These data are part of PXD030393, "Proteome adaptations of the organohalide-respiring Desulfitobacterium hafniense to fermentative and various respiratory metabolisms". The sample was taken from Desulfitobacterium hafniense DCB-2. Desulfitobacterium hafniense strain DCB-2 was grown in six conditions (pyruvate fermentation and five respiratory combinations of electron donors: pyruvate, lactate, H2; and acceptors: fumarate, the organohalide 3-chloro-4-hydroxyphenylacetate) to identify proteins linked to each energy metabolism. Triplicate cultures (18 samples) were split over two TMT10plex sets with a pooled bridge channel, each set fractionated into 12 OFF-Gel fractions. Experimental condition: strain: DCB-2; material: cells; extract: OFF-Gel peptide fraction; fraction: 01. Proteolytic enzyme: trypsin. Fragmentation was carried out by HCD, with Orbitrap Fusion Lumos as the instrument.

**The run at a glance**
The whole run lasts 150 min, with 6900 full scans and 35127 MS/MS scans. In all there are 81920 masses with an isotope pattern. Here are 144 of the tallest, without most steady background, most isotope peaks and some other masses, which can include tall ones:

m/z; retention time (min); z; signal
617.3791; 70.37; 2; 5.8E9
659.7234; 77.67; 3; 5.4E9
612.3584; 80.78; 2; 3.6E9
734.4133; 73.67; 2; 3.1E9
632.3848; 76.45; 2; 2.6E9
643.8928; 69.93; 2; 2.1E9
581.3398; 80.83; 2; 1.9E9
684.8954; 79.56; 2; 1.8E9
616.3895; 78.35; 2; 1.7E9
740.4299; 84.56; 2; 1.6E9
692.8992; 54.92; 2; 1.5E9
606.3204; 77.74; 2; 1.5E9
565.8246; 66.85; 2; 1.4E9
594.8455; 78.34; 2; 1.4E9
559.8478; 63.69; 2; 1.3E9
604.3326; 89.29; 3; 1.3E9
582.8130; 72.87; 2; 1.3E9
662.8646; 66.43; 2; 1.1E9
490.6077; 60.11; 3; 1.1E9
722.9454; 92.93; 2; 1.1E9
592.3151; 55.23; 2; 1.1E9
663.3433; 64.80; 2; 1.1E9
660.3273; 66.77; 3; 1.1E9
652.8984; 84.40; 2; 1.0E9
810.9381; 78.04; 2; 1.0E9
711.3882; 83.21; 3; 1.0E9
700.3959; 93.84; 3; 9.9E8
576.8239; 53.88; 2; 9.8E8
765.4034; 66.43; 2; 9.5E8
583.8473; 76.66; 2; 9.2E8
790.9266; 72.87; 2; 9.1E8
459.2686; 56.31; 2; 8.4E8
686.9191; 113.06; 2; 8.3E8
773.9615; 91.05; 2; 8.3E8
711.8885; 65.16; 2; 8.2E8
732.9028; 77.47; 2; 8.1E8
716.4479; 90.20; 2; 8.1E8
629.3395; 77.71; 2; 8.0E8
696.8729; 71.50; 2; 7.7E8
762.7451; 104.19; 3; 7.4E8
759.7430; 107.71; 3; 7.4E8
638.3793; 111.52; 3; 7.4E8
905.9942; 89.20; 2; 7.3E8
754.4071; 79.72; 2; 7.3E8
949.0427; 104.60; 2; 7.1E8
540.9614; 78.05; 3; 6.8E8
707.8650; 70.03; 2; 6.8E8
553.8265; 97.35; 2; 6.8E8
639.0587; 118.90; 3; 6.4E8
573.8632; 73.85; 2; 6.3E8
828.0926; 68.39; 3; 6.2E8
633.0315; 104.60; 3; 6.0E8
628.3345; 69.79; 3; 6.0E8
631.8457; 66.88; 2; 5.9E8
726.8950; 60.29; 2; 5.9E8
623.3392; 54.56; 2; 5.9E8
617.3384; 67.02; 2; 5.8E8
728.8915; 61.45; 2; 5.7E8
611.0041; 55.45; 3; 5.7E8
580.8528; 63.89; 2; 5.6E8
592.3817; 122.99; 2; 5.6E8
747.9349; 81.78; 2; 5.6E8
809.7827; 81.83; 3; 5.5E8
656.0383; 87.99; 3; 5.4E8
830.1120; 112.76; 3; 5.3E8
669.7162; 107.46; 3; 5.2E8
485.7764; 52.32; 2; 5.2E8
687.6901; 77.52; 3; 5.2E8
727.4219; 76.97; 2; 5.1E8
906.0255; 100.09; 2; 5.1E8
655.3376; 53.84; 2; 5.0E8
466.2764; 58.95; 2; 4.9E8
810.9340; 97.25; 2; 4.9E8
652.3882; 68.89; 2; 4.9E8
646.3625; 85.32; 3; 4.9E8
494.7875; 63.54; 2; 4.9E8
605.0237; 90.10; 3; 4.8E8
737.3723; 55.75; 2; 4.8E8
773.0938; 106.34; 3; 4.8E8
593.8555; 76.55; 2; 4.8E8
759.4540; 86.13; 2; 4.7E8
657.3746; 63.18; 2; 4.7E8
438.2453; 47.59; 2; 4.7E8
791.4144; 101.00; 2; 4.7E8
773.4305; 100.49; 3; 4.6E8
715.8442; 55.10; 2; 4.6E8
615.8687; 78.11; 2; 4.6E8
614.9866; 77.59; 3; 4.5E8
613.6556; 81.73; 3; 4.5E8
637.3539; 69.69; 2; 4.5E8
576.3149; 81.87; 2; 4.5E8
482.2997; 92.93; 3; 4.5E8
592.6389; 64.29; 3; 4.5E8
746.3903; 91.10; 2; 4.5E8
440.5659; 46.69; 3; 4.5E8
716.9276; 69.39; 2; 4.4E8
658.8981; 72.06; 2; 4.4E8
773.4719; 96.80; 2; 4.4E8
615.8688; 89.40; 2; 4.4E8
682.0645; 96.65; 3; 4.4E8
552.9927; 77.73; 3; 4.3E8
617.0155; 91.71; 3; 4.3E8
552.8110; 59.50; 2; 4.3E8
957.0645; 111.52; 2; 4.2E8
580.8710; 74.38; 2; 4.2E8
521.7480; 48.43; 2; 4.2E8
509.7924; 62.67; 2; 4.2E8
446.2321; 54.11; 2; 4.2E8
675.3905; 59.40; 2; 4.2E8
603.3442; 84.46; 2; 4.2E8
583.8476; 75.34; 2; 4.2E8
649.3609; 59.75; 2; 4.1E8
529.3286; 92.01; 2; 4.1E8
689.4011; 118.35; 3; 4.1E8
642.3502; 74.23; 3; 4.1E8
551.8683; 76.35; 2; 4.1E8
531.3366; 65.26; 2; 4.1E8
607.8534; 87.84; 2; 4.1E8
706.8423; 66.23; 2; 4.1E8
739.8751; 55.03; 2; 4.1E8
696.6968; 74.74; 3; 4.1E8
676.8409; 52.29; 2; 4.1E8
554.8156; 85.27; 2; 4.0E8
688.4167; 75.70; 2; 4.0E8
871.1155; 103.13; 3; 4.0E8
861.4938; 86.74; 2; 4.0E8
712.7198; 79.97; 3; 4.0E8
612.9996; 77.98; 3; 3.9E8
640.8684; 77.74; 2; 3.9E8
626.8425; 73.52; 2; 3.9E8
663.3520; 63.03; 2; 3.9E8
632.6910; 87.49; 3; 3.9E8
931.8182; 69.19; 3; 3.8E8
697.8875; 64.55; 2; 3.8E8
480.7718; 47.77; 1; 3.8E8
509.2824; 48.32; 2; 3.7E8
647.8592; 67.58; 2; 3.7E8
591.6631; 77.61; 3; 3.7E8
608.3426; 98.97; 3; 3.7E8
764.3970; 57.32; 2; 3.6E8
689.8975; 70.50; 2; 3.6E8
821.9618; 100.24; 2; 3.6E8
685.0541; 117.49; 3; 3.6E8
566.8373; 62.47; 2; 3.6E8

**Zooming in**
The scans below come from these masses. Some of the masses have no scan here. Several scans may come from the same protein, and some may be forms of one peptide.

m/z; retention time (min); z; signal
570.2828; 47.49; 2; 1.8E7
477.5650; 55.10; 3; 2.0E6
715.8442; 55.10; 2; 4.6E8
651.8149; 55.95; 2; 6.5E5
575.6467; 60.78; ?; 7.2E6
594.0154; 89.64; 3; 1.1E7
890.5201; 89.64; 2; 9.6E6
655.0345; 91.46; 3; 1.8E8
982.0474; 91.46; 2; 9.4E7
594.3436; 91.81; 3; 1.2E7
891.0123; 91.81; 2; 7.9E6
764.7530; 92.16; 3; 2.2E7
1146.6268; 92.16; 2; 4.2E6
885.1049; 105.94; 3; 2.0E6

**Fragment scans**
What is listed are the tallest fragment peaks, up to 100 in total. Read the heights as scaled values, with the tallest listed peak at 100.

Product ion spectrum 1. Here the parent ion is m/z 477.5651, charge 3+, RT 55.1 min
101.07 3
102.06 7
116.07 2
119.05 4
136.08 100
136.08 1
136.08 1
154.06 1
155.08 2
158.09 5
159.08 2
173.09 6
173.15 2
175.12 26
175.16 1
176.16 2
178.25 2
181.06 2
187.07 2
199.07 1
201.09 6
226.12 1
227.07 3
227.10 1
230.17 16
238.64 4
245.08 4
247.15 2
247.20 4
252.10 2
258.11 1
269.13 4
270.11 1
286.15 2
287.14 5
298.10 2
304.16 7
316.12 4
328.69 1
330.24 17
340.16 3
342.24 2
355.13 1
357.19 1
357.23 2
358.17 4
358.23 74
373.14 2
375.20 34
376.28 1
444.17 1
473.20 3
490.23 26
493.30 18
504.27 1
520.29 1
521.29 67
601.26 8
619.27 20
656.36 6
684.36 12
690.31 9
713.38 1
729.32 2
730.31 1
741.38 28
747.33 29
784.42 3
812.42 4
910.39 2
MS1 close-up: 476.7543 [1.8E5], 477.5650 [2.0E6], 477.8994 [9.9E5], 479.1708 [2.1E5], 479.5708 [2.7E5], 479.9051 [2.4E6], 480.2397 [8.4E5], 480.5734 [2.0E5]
Leading candidate: (tmt)-QYYGAEDAER, 99%
From: Pyruvate:ferredoxin oxidoreductase (Dhaf_0054, B8FY18)
Explained peaks:
  101.07 imm(Q)
  102.06 imm(E)
  136.08 imm(Y)
  158.09 y1-17
  159.08 DA-28 internal
  173.09 AE-28 internal
  175.12 y1
  187.07 DA internal
  201.09 AE internal
  227.07 ED-18 internal
  230.17 intact tag
  245.08 ED internal
  258.11 GAE internal
  286.15 y2-18
  287.14 y2-17
  298.10 AED-18 internal
  304.16 y2
  316.12 AED internal
  330.24 a1
  357.19 y3-18
  358.17 y3-17
  358.23 b1
  373.14 GAED internal
  375.20 y3
  473.20 y4-17
  490.23 y4
  493.30 a2
  504.27 b2-17
  521.29 b2
  601.26 y5-18
  619.27 y5
  656.36 a3
  684.36 b3
  690.31 y6
  713.38 a4
  729.32 y7-18
  730.31 y7-17
  741.38 b4
  747.33 y7
  784.42 a5
  812.42 b5
  910.39 y8

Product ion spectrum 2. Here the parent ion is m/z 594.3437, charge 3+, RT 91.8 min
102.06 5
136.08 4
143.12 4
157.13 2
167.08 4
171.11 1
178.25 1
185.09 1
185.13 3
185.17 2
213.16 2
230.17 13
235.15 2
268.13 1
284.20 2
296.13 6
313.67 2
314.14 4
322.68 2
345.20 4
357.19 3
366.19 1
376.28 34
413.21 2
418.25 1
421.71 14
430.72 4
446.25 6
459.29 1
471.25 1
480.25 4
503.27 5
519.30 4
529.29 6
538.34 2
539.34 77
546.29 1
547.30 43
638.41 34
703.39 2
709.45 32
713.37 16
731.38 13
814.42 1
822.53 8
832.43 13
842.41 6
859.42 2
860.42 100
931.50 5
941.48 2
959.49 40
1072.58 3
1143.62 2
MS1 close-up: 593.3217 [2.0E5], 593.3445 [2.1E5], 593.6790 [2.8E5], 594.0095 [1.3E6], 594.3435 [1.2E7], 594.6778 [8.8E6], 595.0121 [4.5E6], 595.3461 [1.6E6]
Leading candidate: (tmt)-DTTPSQ(deam)VLAVYK(tmt), 99%
From: Pyruvate:ferredoxin oxidoreductase (Dhaf_0054, B8FY18)
Explained peaks:
  136.08 imm(Y)
  143.12 AV-28 internal
  157.13 LA-28 internal
  167.08 PS-18 internal
  171.11 AV internal
  185.09 PS internal
  185.13 LA internal
  185.17 VL-28 internal
  213.16 VL internal
  230.17 intact tag
  284.20 VLA internal
  296.13 PSQ(deam)-18 internal
  314.14 PSQ(deam) internal
  345.20 b1
  376.28 y1
  413.21 PSQ(deam)V internal
  418.25 a2
  446.25 b2
  519.30 a3
  529.29 b3-18
  539.34 y2
  547.30 b3
  638.41 y3
  703.39 a5
  709.45 y4
  713.37 b5-18
  731.38 b5
  822.53 y5
  832.43 a6
  842.41 b6-18
  860.42 b6
  931.50 a7
  941.48 b7-18
  959.49 b7
  1072.58 b8
  1143.62 b9

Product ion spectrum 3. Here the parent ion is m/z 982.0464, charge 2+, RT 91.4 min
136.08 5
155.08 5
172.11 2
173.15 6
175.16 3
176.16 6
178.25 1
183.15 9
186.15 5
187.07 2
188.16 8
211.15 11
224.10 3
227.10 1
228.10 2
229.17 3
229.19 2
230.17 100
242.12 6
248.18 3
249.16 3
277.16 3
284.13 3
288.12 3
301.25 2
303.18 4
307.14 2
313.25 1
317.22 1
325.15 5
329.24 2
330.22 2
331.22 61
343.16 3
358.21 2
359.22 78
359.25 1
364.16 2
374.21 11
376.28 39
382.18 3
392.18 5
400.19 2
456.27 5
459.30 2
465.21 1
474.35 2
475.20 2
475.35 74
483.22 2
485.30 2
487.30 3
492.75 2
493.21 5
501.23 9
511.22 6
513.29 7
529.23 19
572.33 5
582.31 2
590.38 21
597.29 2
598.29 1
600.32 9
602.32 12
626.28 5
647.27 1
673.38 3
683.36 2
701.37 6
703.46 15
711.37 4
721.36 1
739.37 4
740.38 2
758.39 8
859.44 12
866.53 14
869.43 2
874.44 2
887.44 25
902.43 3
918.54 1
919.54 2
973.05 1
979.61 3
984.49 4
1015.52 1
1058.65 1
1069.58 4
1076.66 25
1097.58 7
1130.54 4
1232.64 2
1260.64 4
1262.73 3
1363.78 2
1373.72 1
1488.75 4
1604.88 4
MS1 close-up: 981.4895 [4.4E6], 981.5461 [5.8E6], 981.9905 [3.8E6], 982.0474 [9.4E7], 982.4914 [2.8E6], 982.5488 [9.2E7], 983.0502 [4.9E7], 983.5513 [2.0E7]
Leading candidate: (tmt)-EPGSTGEPLYLDVK(tmt), 99%
From: Pyruvate:ferredoxin oxidoreductase (Dhaf_0054, B8FY18)
Explained peaks:
  136.08 imm(Y)
  155.08 PG internal
  183.15 PL-28 internal
  187.07 GE internal
  211.15 PL internal
  224.10 PGS-18 internal
  227.10 EP internal
  230.17 intact tag
  242.12 PGS internal
  249.16 LY-28 internal
  277.16 LY internal
  284.13 GEP internal
  288.12 TGE internal
  331.22 a1
  343.16 PGST internal
  359.22 b1
  359.25 y1-17
  374.21 PLY internal
  376.28 y1
  392.18 YLD internal
  400.19 PGSTG internal
  456.27 b2
  475.35 y2
  485.30 a3
  487.30 PLYL internal
  513.29 b3
  529.23 PGSTGE internal
  572.33 a4
  582.31 b4-18
  590.38 y3
  600.32 b4
  602.32 PLYLD internal
  673.38 a5
  683.36 b5-18
  701.37 b5
  703.46 y4
  740.38 b6-18
  758.39 b6
  859.44 a7
  866.53 y5
  869.43 b7-18
  887.44 b7
  973.05 prec-18^2+
  979.61 y6
  984.49 b8
  1058.65 y7-18
  1069.58 a9
  1076.66 y7
  1097.58 b9
  1232.64 a10
  1260.64 b10
  1262.73 y9
  1363.78 y10
  1373.72 b11
  1488.75 b12
  1604.88 y13

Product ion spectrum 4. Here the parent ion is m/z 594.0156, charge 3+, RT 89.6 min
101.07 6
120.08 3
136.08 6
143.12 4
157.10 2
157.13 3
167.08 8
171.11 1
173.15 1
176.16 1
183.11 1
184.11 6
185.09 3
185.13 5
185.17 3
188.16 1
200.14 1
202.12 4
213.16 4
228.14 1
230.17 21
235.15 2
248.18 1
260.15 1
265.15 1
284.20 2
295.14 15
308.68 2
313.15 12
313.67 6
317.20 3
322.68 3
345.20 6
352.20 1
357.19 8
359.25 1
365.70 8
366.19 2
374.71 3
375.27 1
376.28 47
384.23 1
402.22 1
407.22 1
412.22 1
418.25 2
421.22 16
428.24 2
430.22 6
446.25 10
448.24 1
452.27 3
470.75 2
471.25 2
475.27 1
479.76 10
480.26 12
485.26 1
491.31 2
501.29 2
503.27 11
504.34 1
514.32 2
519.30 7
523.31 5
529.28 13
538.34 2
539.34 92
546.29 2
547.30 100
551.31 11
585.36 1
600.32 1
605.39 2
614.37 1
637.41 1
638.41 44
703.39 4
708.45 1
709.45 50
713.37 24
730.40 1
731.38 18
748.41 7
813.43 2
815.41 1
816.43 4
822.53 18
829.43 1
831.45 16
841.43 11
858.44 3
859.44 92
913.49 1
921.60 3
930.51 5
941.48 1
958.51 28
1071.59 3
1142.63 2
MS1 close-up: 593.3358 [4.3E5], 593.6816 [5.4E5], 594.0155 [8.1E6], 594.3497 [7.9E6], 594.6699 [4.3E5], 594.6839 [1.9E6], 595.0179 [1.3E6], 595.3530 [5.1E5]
Compared with scan 2, this peptide measures about 0.98 Da lighter. Recurring here: that scan's b2, b3, b5, y1, y2, y3, y4 and y5. Shifted by that mass: scan 2's b6 to 859.44, b7 to 958.51, b8 to 1071.59, b9 to 1142.63.
Leading candidate: (tmt)-DTTPSQVLAVYK(tmt), 99%
From: Pyruvate:ferredoxin oxidoreductase (Dhaf_0054, B8FY18)
Explained peaks:
  101.07 imm(Q)
  136.08 imm(Y)
  143.12 AV-28 internal
  157.10 PS-28 internal
  157.13 LA-28 internal
  167.08 PS-18 internal
  171.11 AV internal
  185.09 PS internal
  185.13 LA internal
  185.17 VL-28 internal
  200.14 QV-28 internal
  213.16 VL internal
  228.14 QV internal
  230.17 intact tag
  284.20 VLA internal
  295.14 PSQ-18 internal
  313.15 PSQ internal
  317.20 a1
  345.20 b1
  359.25 y1-17
  376.28 y1
  412.22 PSQV internal
  418.25 a2
  428.24 b2-18
  446.25 b2
  519.30 a3
  529.28 b3-18
  539.34 y2
  547.30 b3
  638.41 y3
  703.39 a5
  709.45 y4
  713.37 b5-18
  731.38 b5
  822.53 y5
  831.45 a6
  841.43 b6-18
  859.44 b6
  921.60 y6
  930.51 a7
  941.48 b7-17
  958.51 b7
  1071.59 b8
  1142.63 b9
Probable second peptide in the scan: (tmt)-DGVISDFNVTQK(tmt) (3+, m/z 594.34): b2 402.22, b3 501.29, y2 504.34, y3 605.39, b4 614.37, b6 816.43

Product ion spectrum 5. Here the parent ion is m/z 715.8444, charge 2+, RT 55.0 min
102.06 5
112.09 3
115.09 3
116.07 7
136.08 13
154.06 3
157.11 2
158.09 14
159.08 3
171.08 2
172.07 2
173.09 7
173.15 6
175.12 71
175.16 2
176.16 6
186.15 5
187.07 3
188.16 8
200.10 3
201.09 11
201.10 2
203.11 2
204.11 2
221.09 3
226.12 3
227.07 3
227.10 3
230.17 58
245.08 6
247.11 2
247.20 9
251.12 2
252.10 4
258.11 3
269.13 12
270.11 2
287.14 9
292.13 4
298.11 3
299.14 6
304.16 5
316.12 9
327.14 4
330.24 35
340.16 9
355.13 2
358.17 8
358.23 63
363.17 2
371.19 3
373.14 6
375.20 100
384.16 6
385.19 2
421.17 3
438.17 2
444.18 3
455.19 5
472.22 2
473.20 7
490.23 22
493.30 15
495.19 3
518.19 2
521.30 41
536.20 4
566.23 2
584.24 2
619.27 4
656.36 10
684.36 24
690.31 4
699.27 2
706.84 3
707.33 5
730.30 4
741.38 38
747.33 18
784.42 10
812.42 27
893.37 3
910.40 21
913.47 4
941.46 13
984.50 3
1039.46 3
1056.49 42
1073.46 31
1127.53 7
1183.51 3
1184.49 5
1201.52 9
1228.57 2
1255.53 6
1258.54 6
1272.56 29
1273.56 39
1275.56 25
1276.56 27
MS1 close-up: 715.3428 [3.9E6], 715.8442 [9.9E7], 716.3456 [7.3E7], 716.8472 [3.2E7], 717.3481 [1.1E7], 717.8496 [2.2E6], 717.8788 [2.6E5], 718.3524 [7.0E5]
Same neutral mass as scan 1, at another charge and at about the same time. The peaks in common include scan 1's y1, y2, y3, y4, y5, y6, y7 and y8.
Leading candidate: (tmt)-QYYGAEDAER, 99%
From: Pyruvate:ferredoxin oxidoreductase (Dhaf_0054, B8FY18)
Explained peaks:
  102.06 imm(E)
  112.09 imm(R-17)
  136.08 imm(Y)
  157.11 y1-18
  158.09 y1-17
  159.08 DA-28 internal
  173.09 AE-28 internal
  175.12 y1
  187.07 DA internal
  201.09 AE internal
  221.09 YG internal
  227.07 ED-18 internal
  230.17 intact tag
  245.08 ED internal
  258.11 GAE internal
  287.14 y2-17
  292.13 YGA internal
  298.11 AED-18 internal
  299.14 YY-28 internal
  304.16 y2
  316.12 AED internal
  327.14 YY internal
  330.24 a1
  358.17 y3-17
  358.23 b1
  373.14 GAED internal
  375.20 y3
  384.16 YYG internal
  421.17 YGAE internal
  455.19 YYGA internal
  472.22 y4-18
  473.20 y4-17
  490.23 y4
  493.30 a2
  521.30 b2
  619.27 y5
  656.36 a3
  684.36 b3
  690.31 y6
  706.84 prec-18^2+
  707.33 prec-17^2+
  730.30 y7-17
  741.38 b4
  747.33 y7
  784.42 a5
  812.42 b5
  893.37 y8-17
  910.40 y8
  913.47 a6
  941.46 b6
  1039.46 b7-17
  1056.49 b7
  1073.46 y9
  1127.53 b8

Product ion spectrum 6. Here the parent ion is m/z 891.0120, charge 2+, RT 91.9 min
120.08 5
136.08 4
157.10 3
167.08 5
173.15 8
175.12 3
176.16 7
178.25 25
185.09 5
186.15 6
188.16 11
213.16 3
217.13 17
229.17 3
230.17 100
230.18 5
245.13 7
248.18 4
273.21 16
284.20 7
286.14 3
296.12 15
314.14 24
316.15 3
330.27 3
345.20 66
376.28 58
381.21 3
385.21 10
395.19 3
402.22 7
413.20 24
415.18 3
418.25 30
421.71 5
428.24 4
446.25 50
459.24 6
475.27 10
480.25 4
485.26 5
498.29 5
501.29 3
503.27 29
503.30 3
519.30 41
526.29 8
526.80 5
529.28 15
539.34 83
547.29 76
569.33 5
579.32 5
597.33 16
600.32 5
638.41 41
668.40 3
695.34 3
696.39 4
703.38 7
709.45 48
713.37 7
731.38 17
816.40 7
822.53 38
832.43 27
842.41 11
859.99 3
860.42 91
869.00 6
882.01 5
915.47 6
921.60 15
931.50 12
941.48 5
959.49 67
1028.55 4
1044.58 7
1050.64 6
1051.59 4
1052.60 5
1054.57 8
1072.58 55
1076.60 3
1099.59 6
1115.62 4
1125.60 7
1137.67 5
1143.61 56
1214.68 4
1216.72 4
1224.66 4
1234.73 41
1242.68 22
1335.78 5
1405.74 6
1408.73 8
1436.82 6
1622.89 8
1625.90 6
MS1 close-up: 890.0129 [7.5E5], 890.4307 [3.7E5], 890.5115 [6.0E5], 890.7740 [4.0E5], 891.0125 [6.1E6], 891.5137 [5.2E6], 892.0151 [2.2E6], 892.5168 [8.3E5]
Same neutral mass as scan 2, at another charge and at about the same time. Shared peaks include scan 2's b7, b8, b9, y1, y2, y3, y4 and y5.
Leading candidate: (tmt)-DTTPSQ(deam)VLAVYK(tmt), 99%
From: Pyruvate:ferredoxin oxidoreductase (Dhaf_0054, B8FY18)
Explained peaks:
  136.08 imm(Y)
  157.10 PS-28 internal
  167.08 PS-18 internal
  185.09 PS internal
  213.16 VL internal
  230.17 intact tag
  284.20 VLA internal
  286.14 TPS internal
  296.12 PSQ(deam)-18 internal
  314.14 PSQ(deam) internal
  316.15 SQ(deam)V internal
  345.20 b1
  376.28 y1
  413.20 PSQ(deam)V internal
  415.18 TPSQ(deam) internal
  418.25 a2
  428.24 b2-18
  446.25 b2
  519.30 a3
  526.29 PSQ(deam)VL internal
  529.28 b3-18
  539.34 y2
  547.29 b3
  597.33 PSQ(deam)VLA internal
  638.41 y3
  703.38 a5
  709.45 y4
  713.37 b5-18
  731.38 b5
  822.53 y5
  832.43 a6
  842.41 b6-18
  860.42 b6
  882.01 prec-18^2+
  921.60 y6
  931.50 a7
  941.48 b7-18
  959.49 b7
  1044.58 a8
  1050.64 y7
  1054.57 b8-18
  1072.58 b8
  1115.62 a9
  1125.60 b9-18
  1137.67 y8
  1143.61 b9
  1214.68 a10
  1216.72 y9-18
  1224.66 b10-18
  1234.73 y9
  1242.68 b10
  1335.78 y10
  1405.74 b11
  1436.82 y11

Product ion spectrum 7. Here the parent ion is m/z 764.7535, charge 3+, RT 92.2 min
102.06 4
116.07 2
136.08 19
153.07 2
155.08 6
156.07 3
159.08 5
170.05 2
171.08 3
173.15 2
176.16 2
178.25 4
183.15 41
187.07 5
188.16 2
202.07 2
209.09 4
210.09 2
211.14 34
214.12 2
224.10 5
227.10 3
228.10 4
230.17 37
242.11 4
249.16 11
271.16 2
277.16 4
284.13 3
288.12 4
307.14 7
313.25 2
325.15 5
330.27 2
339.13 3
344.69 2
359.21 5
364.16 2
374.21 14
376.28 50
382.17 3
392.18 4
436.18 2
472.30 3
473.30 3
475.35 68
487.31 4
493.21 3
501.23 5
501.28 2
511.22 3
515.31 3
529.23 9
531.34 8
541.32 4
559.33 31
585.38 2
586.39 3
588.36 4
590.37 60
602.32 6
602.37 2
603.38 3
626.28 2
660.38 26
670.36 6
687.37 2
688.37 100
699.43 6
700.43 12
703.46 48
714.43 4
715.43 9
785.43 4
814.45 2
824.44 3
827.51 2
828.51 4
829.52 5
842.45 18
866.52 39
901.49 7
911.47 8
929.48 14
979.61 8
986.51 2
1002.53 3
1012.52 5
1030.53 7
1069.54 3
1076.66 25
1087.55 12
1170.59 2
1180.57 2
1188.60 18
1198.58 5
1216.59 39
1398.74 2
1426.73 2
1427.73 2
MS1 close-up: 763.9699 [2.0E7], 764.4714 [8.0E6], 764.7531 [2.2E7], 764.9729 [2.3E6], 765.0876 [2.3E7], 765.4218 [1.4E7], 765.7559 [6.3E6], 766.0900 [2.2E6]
Against scan 3, the neutral mass is about 329.16 Da heavier. The peaks in common include scan 3's y1, y2, y3, y4, y5, y6 and y7. Shifted by that mass: scan 3's b1 to 688.37 (b3 here), b2 to 785.43 (b4 here), b3 to 842.45 (b5 here), b4 to 929.48 (b6 here), b5 to 1030.53 (b7 here).
Leading candidate: (tmt)-TK(succ)EPGSTGEPLYLDVK(tmt), 90%
From: Pyruvate:ferredoxin oxidoreductase (Dhaf_0054, B8FY18)
Explained peaks:
  102.06 imm(E)
  136.08 imm(Y)
  155.08 PG internal
  159.08 TG internal
  183.15 PL-28 internal
  187.07 GE internal
  209.09 EP-18 internal
  211.14 PL internal
  224.10 PGS-18 internal
  227.10 EP internal
  230.17 intact tag
  242.11 PGS internal
  249.16 LY-28 internal
  271.16 b2-18^2+
  277.16 LY internal
  284.13 EPG internal
  288.12 TGE internal
  344.69 b3^2+
  374.21 PLY internal
  376.28 y1
  392.18 YLD internal
  475.35 y2
  529.23 PGSTGE internal
  531.34 a2
  541.32 b2-18
  559.33 b2
  590.37 y3
  602.32 PLYLD internal
  660.38 a3
  670.36 b3-18
  688.37 b3
  703.46 y4
  785.43 b4
  814.45 a5
  824.44 b5-18
  842.45 b5
  866.52 y5
  901.49 a6
  911.47 b6-18
  929.48 b6
  979.61 y6
  1002.53 a7
  1012.52 b7-18
  1030.53 b7
  1069.54 b8-18
  1076.66 y7
  1087.55 b8
  1188.60 a9
  1198.58 b9-18
  1216.59 b9
  1398.74 a11
  1426.73 b11
  1427.73 b11 isotope

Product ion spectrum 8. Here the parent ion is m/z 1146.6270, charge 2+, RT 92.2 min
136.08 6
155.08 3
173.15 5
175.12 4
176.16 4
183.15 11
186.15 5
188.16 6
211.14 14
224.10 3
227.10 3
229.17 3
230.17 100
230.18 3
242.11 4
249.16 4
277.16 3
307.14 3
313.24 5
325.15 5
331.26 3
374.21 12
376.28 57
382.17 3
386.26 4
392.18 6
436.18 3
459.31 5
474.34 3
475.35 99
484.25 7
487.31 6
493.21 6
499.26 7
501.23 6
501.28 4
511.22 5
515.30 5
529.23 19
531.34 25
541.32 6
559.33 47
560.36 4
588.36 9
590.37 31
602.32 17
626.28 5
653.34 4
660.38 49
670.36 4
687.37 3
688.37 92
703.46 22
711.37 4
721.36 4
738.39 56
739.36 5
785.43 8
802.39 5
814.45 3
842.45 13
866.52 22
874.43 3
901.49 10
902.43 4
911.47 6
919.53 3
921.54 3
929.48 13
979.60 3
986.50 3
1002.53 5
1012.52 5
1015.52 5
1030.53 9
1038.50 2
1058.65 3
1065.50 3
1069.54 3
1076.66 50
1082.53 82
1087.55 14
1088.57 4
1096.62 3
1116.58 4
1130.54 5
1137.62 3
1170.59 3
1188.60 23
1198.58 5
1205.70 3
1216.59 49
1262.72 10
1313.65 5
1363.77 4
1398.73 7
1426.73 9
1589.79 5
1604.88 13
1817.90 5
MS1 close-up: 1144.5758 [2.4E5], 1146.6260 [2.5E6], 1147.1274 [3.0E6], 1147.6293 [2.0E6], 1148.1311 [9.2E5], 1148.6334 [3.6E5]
Same neutral mass as scan 7, in a different charge state and at about the same time. The peaks in common include scan 7's b11, y1, y2, y3, y4, y5, y6 and y7.
Leading candidate: (tmt)-TK(succ)EPGSTGEPLYLDVK(tmt), 90%
From: Pyruvate:ferredoxin oxidoreductase (Dhaf_0054, B8FY18)
Explained peaks:
  136.08 imm(Y)
  155.08 PG internal
  183.15 PL-28 internal
  211.14 PL internal
  224.10 PGS-18 internal
  227.10 EP internal
  230.17 intact tag
  242.11 PGS internal
  249.16 LY-28 internal
  277.16 LY internal
  374.21 PLY internal
  376.28 y1
  392.18 YLD internal
  475.35 y2
  529.23 PGSTGE internal
  531.34 a2
  541.32 b2-18
  559.33 b2
  590.37 y3
  602.32 PLYLD internal
  660.38 a3
  670.36 b3-18
  688.37 b3
  703.46 y4
  785.43 b4
  814.45 a5
  842.45 b5
  866.52 y5
  901.49 a6
  911.47 b6-18
  929.48 b6
  979.60 y6
  1002.53 a7
  1012.52 b7-18
  1030.53 b7
  1058.65 y7-18
  1069.54 b8-18
  1076.66 y7
  1087.55 b8
  1137.62 prec-18^2+
  1188.60 a9
  1198.58 b9-18
  1205.70 y8
  1216.59 b9
  1262.72 y9
  1313.65 b10
  1363.77 y10
  1398.73 a11
  1426.73 b11
  1589.79 b12
  1604.88 y13
  1817.90 b14

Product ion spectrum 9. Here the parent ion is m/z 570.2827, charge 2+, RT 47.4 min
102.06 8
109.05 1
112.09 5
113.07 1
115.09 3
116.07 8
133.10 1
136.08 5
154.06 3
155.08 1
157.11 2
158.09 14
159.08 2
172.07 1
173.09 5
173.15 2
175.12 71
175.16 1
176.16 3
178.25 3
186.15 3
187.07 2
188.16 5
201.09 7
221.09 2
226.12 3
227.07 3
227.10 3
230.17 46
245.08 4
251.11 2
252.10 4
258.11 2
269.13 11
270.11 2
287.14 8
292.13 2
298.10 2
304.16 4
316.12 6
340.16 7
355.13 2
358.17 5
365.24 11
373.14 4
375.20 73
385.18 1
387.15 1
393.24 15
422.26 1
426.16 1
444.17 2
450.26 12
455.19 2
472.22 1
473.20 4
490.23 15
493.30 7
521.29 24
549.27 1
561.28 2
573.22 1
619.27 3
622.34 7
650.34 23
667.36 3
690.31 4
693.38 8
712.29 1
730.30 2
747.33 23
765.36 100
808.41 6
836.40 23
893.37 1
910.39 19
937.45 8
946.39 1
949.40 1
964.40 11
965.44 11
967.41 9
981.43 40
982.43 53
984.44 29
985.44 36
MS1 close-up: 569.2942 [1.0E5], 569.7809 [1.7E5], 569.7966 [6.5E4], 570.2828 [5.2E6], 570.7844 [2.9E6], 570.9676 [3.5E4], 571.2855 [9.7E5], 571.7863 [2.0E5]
Compared with scan 1, the neutral mass is about 291.12 Da lighter. The peaks in common include that scan's y1, y2, y3, y4, y5, y6 and y7. Shifted by that mass: that scan's b3 to 393.24 (b1 here), b4 to 450.26 (b2 here), b5 to 521.29 (b3 here).
Leading candidate: (tmt)-YGAEDAER, 99%
From: Pyruvate:ferredoxin oxidoreductase (Dhaf_0054, B8FY18)
Explained peaks:
  102.06 imm(E)
  112.09 imm(R-17)
  136.08 imm(Y)
  157.11 y1-18
  158.09 y1-17
  159.08 DA-28 internal
  173.09 AE-28 internal
  175.12 y1
  187.07 DA internal
  201.09 AE internal
  227.07 ED-18 internal
  230.17 intact tag
  245.08 ED internal
  258.11 GAE internal
  287.14 y2-17
  298.10 AED-18 internal
  304.16 y2
  316.12 AED internal
  358.17 y3-17
  365.24 a1
  373.14 GAED internal
  375.20 y3
  387.15 AEDA internal
  393.24 b1
  422.26 a2
  450.26 b2
  472.22 y4-18
  473.20 y4-17
  490.23 y4
  493.30 a3
  521.29 b3
  561.28 prec-18^2+
  619.27 y5
  622.34 a4
  650.34 b4
  690.31 y6
  730.30 y7-17
  747.33 y7
  765.36 b5
  808.41 a6
  836.40 b6
  937.45 a7
  965.44 b7

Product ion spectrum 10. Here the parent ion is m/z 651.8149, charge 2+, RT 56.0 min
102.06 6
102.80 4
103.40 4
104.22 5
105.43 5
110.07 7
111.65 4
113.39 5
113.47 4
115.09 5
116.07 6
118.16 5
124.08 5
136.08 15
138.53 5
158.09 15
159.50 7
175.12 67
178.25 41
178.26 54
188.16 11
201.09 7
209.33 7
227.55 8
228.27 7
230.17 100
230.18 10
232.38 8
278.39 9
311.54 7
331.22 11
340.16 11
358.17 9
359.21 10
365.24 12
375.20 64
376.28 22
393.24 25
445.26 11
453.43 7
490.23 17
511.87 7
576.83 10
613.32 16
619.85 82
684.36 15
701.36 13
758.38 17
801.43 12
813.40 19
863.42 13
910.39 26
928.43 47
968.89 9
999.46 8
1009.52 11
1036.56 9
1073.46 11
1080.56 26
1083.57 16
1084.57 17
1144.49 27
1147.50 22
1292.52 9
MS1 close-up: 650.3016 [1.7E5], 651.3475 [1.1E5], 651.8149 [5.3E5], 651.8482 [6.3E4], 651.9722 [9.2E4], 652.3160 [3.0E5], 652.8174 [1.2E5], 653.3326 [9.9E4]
Relative to scan 1, this peptide measures about 128.06 Da lighter. Recurring here: scan 1's y1, y3, y4 and y8. Shifted by that mass: that scan's b2 to 393.24 (b1 here), b4 to 613.32 (b3 here), b5 to 684.36 (b4 here).
Leading candidate: (tmt)-YYGAEDAER, 99%
From: Pyruvate:ferredoxin oxidoreductase (Dhaf_0054, B8FY18)
Explained peaks:
  102.06 imm(E)
  136.08 imm(Y)
  158.09 y1-17
  175.12 y1
  230.17 intact tag
  358.17 y3-17
  365.24 a1
  375.20 y3
  393.24 b1
  490.23 y4
  613.32 b3
  684.36 b4
  813.40 b5
  910.39 y8
  928.43 b6
  999.46 b7

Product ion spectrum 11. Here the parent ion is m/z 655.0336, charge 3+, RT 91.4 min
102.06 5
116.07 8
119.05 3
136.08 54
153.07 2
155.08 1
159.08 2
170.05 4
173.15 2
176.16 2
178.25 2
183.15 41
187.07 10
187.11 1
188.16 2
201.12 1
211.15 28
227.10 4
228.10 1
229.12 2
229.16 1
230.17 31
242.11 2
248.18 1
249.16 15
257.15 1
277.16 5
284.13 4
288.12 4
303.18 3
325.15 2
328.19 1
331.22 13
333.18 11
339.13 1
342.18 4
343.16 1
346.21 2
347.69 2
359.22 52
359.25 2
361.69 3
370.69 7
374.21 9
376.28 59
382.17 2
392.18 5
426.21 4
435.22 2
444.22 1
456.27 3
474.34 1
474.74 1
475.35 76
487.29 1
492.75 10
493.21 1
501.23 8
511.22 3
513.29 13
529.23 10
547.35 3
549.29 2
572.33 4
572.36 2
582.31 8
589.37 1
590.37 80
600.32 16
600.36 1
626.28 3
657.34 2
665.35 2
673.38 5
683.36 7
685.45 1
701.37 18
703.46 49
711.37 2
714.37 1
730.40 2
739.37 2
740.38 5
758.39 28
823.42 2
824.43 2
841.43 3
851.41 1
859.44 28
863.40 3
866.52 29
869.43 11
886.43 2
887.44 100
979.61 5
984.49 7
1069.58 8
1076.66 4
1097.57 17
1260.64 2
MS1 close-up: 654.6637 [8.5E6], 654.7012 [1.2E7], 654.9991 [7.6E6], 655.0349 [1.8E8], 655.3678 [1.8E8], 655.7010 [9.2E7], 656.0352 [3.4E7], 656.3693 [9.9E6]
Same neutral mass as scan 3, in a different charge state and at about the same time. The peaks in common include that scan's b10, y1, y2, y3, y4, y5, y6 and y7.
Leading candidate: (tmt)-EPGSTGEPLYLDVK(tmt), 99%
From: Pyruvate:ferredoxin oxidoreductase (Dhaf_0054, B8FY18)
Explained peaks:
  102.06 imm(E)
  136.08 imm(Y)
  155.08 PG internal
  159.08 TG internal
  183.15 PL-28 internal
  187.07 GE internal
  201.12 LD-28 internal
  211.15 PL internal
  227.10 EP internal
  229.12 LD internal
  230.17 intact tag
  242.11 PGS internal
  249.16 LY-28 internal
  277.16 LY internal
  284.13 GEP internal
  288.12 TGE internal
  328.19 LDV internal
  331.22 a1
  343.16 PGST internal
  359.22 b1
  359.25 y1-17
  374.21 PLY internal
  376.28 y1
  392.18 YLD internal
  456.27 b2
  475.35 y2
  487.29 PLYL internal
  513.29 b3
  529.23 PGSTGE internal
  572.33 a4
  572.36 y3-18
  582.31 b4-18
  590.37 y3
  600.32 b4
  673.38 a5
  683.36 b5-18
  685.45 y4-18
  701.37 b5
  703.46 y4
  730.40 a6
  740.38 b6-18
  758.39 b6
  859.44 a7
  866.52 y5
  869.43 b7-18
  887.44 b7
  979.61 y6
  984.49 b8
  1069.58 a9
  1076.66 y7
  1097.57 b9
  1260.64 b10

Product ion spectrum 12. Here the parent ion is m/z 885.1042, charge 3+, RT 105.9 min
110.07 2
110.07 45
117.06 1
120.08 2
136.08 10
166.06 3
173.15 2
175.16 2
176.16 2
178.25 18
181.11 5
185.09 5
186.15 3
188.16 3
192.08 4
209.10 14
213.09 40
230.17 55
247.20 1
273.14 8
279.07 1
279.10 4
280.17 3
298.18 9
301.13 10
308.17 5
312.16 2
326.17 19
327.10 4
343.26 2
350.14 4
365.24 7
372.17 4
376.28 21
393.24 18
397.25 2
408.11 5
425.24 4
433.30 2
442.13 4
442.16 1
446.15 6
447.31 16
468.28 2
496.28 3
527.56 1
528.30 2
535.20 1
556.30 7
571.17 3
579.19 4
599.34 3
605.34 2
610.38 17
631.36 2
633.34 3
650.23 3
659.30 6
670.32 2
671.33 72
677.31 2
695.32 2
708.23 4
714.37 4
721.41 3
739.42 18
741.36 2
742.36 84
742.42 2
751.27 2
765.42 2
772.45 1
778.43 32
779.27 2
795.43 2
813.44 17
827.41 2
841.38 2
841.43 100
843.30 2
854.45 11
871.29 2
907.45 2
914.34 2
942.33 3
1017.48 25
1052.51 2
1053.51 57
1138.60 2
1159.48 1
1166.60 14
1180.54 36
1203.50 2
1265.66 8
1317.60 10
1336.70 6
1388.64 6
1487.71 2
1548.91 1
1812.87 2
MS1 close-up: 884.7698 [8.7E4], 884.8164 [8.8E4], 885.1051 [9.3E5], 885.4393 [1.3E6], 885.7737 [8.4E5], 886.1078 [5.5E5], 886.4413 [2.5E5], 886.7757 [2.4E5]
Leading candidate: (tmt)-YYDAVPDIVAHYM(diox)DEYAK(tmt), 90%
From: Pyruvate:ferredoxin oxidoreductase (Dhaf_0054, B8FY18)
Explained peaks:
  110.07 imm(H)
  136.08 imm(Y)
  181.11 AH-28 internal
  185.09 PD-28 internal
  209.10 AH internal
  213.09 PD internal
  230.17 intact tag
  273.14 HY-28 internal
  279.07 M(diox)D internal
  279.10 YD internal
  301.13 HY internal
  308.17 VAH internal
  312.16 VPD internal
  326.17 PDI internal
  327.10 YM(diox) internal
  350.14 YDA internal
  365.24 a1
  372.17 AHY internal
  376.28 y1
  393.24 b1
  408.11 M(diox)DE internal
  425.24 VPDI internal
  442.13 YM(diox)D internal
  447.31 y2
  496.28 PDIVA internal
  528.30 a2
  535.20 AHYM(diox) internal
  556.30 b2
  571.17 YM(diox)DE internal
  579.19 HYM(diox)D internal
  610.38 y3
  633.34 PDIVAH internal
  659.30 y8^2+
  671.33 b3
  714.37 a4
  721.41 y4-18
  739.42 y4
  742.36 b4
  813.44 a5
  841.43 b5
  854.45 y5
  1017.48 y6
  1053.51 b7
  1138.60 a8
  1166.60 b8
  1180.54 y7
  1265.66 b9
  1317.60 y8
  1336.70 b10
  1388.64 y9
  1487.71 y10
  1812.87 y13

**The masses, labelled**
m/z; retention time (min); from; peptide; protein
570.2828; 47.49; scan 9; (tmt)-YGAEDAER; Pyruvate:ferredoxin oxidoreductase (B8FY18)
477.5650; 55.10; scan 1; (tmt)-QYYGAEDAER; Pyruvate:ferredoxin oxidoreductase (B8FY18)
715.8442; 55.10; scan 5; (tmt)-QYYGAEDAER; Pyruvate:ferredoxin oxidoreductase (B8FY18)
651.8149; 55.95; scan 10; (tmt)-YYGAEDAER; Pyruvate:ferredoxin oxidoreductase (B8FY18)
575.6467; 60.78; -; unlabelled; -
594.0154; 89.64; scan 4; (tmt)-DTTPSQVLAVYK(tmt); Pyruvate:ferredoxin oxidoreductase (B8FY18)
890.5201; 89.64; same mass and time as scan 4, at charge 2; (tmt)-DTTPSQVLAVYK(tmt); Pyruvate:ferredoxin oxidoreductase (B8FY18)
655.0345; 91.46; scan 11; (tmt)-EPGSTGEPLYLDVK(tmt); Pyruvate:ferredoxin oxidoreductase (B8FY18)
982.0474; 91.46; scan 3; (tmt)-EPGSTGEPLYLDVK(tmt); Pyruvate:ferredoxin oxidoreductase (B8FY18)
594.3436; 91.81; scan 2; (tmt)-DTTPSQ(deam)VLAVYK(tmt); Pyruvate:ferredoxin oxidoreductase (B8FY18)
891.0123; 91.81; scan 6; (tmt)-DTTPSQ(deam)VLAVYK(tmt); Pyruvate:ferredoxin oxidoreductase (B8FY18)
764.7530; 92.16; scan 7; (tmt)-TK(succ)EPGSTGEPLYLDVK(tmt); Pyruvate:ferredoxin oxidoreductase (B8FY18)
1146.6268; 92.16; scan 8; (tmt)-TK(succ)EPGSTGEPLYLDVK(tmt); Pyruvate:ferredoxin oxidoreductase (B8FY18)
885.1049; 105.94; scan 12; (tmt)-YYDAVPDIVAHYM(diox)DEYAK(tmt); Pyruvate:ferredoxin oxidoreductase (B8FY18)

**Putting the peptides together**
- Scans 1, 2, 3, 4, 5, 6, 7, 8, 9, 10, 11 and 12: 7 peptides of Pyruvate:ferredoxin oxidoreductase (Dhaf_0054, B8FY18). These scans cover residues 234-251, 261-270, 329-344 and 367-378 of its 1176 residues.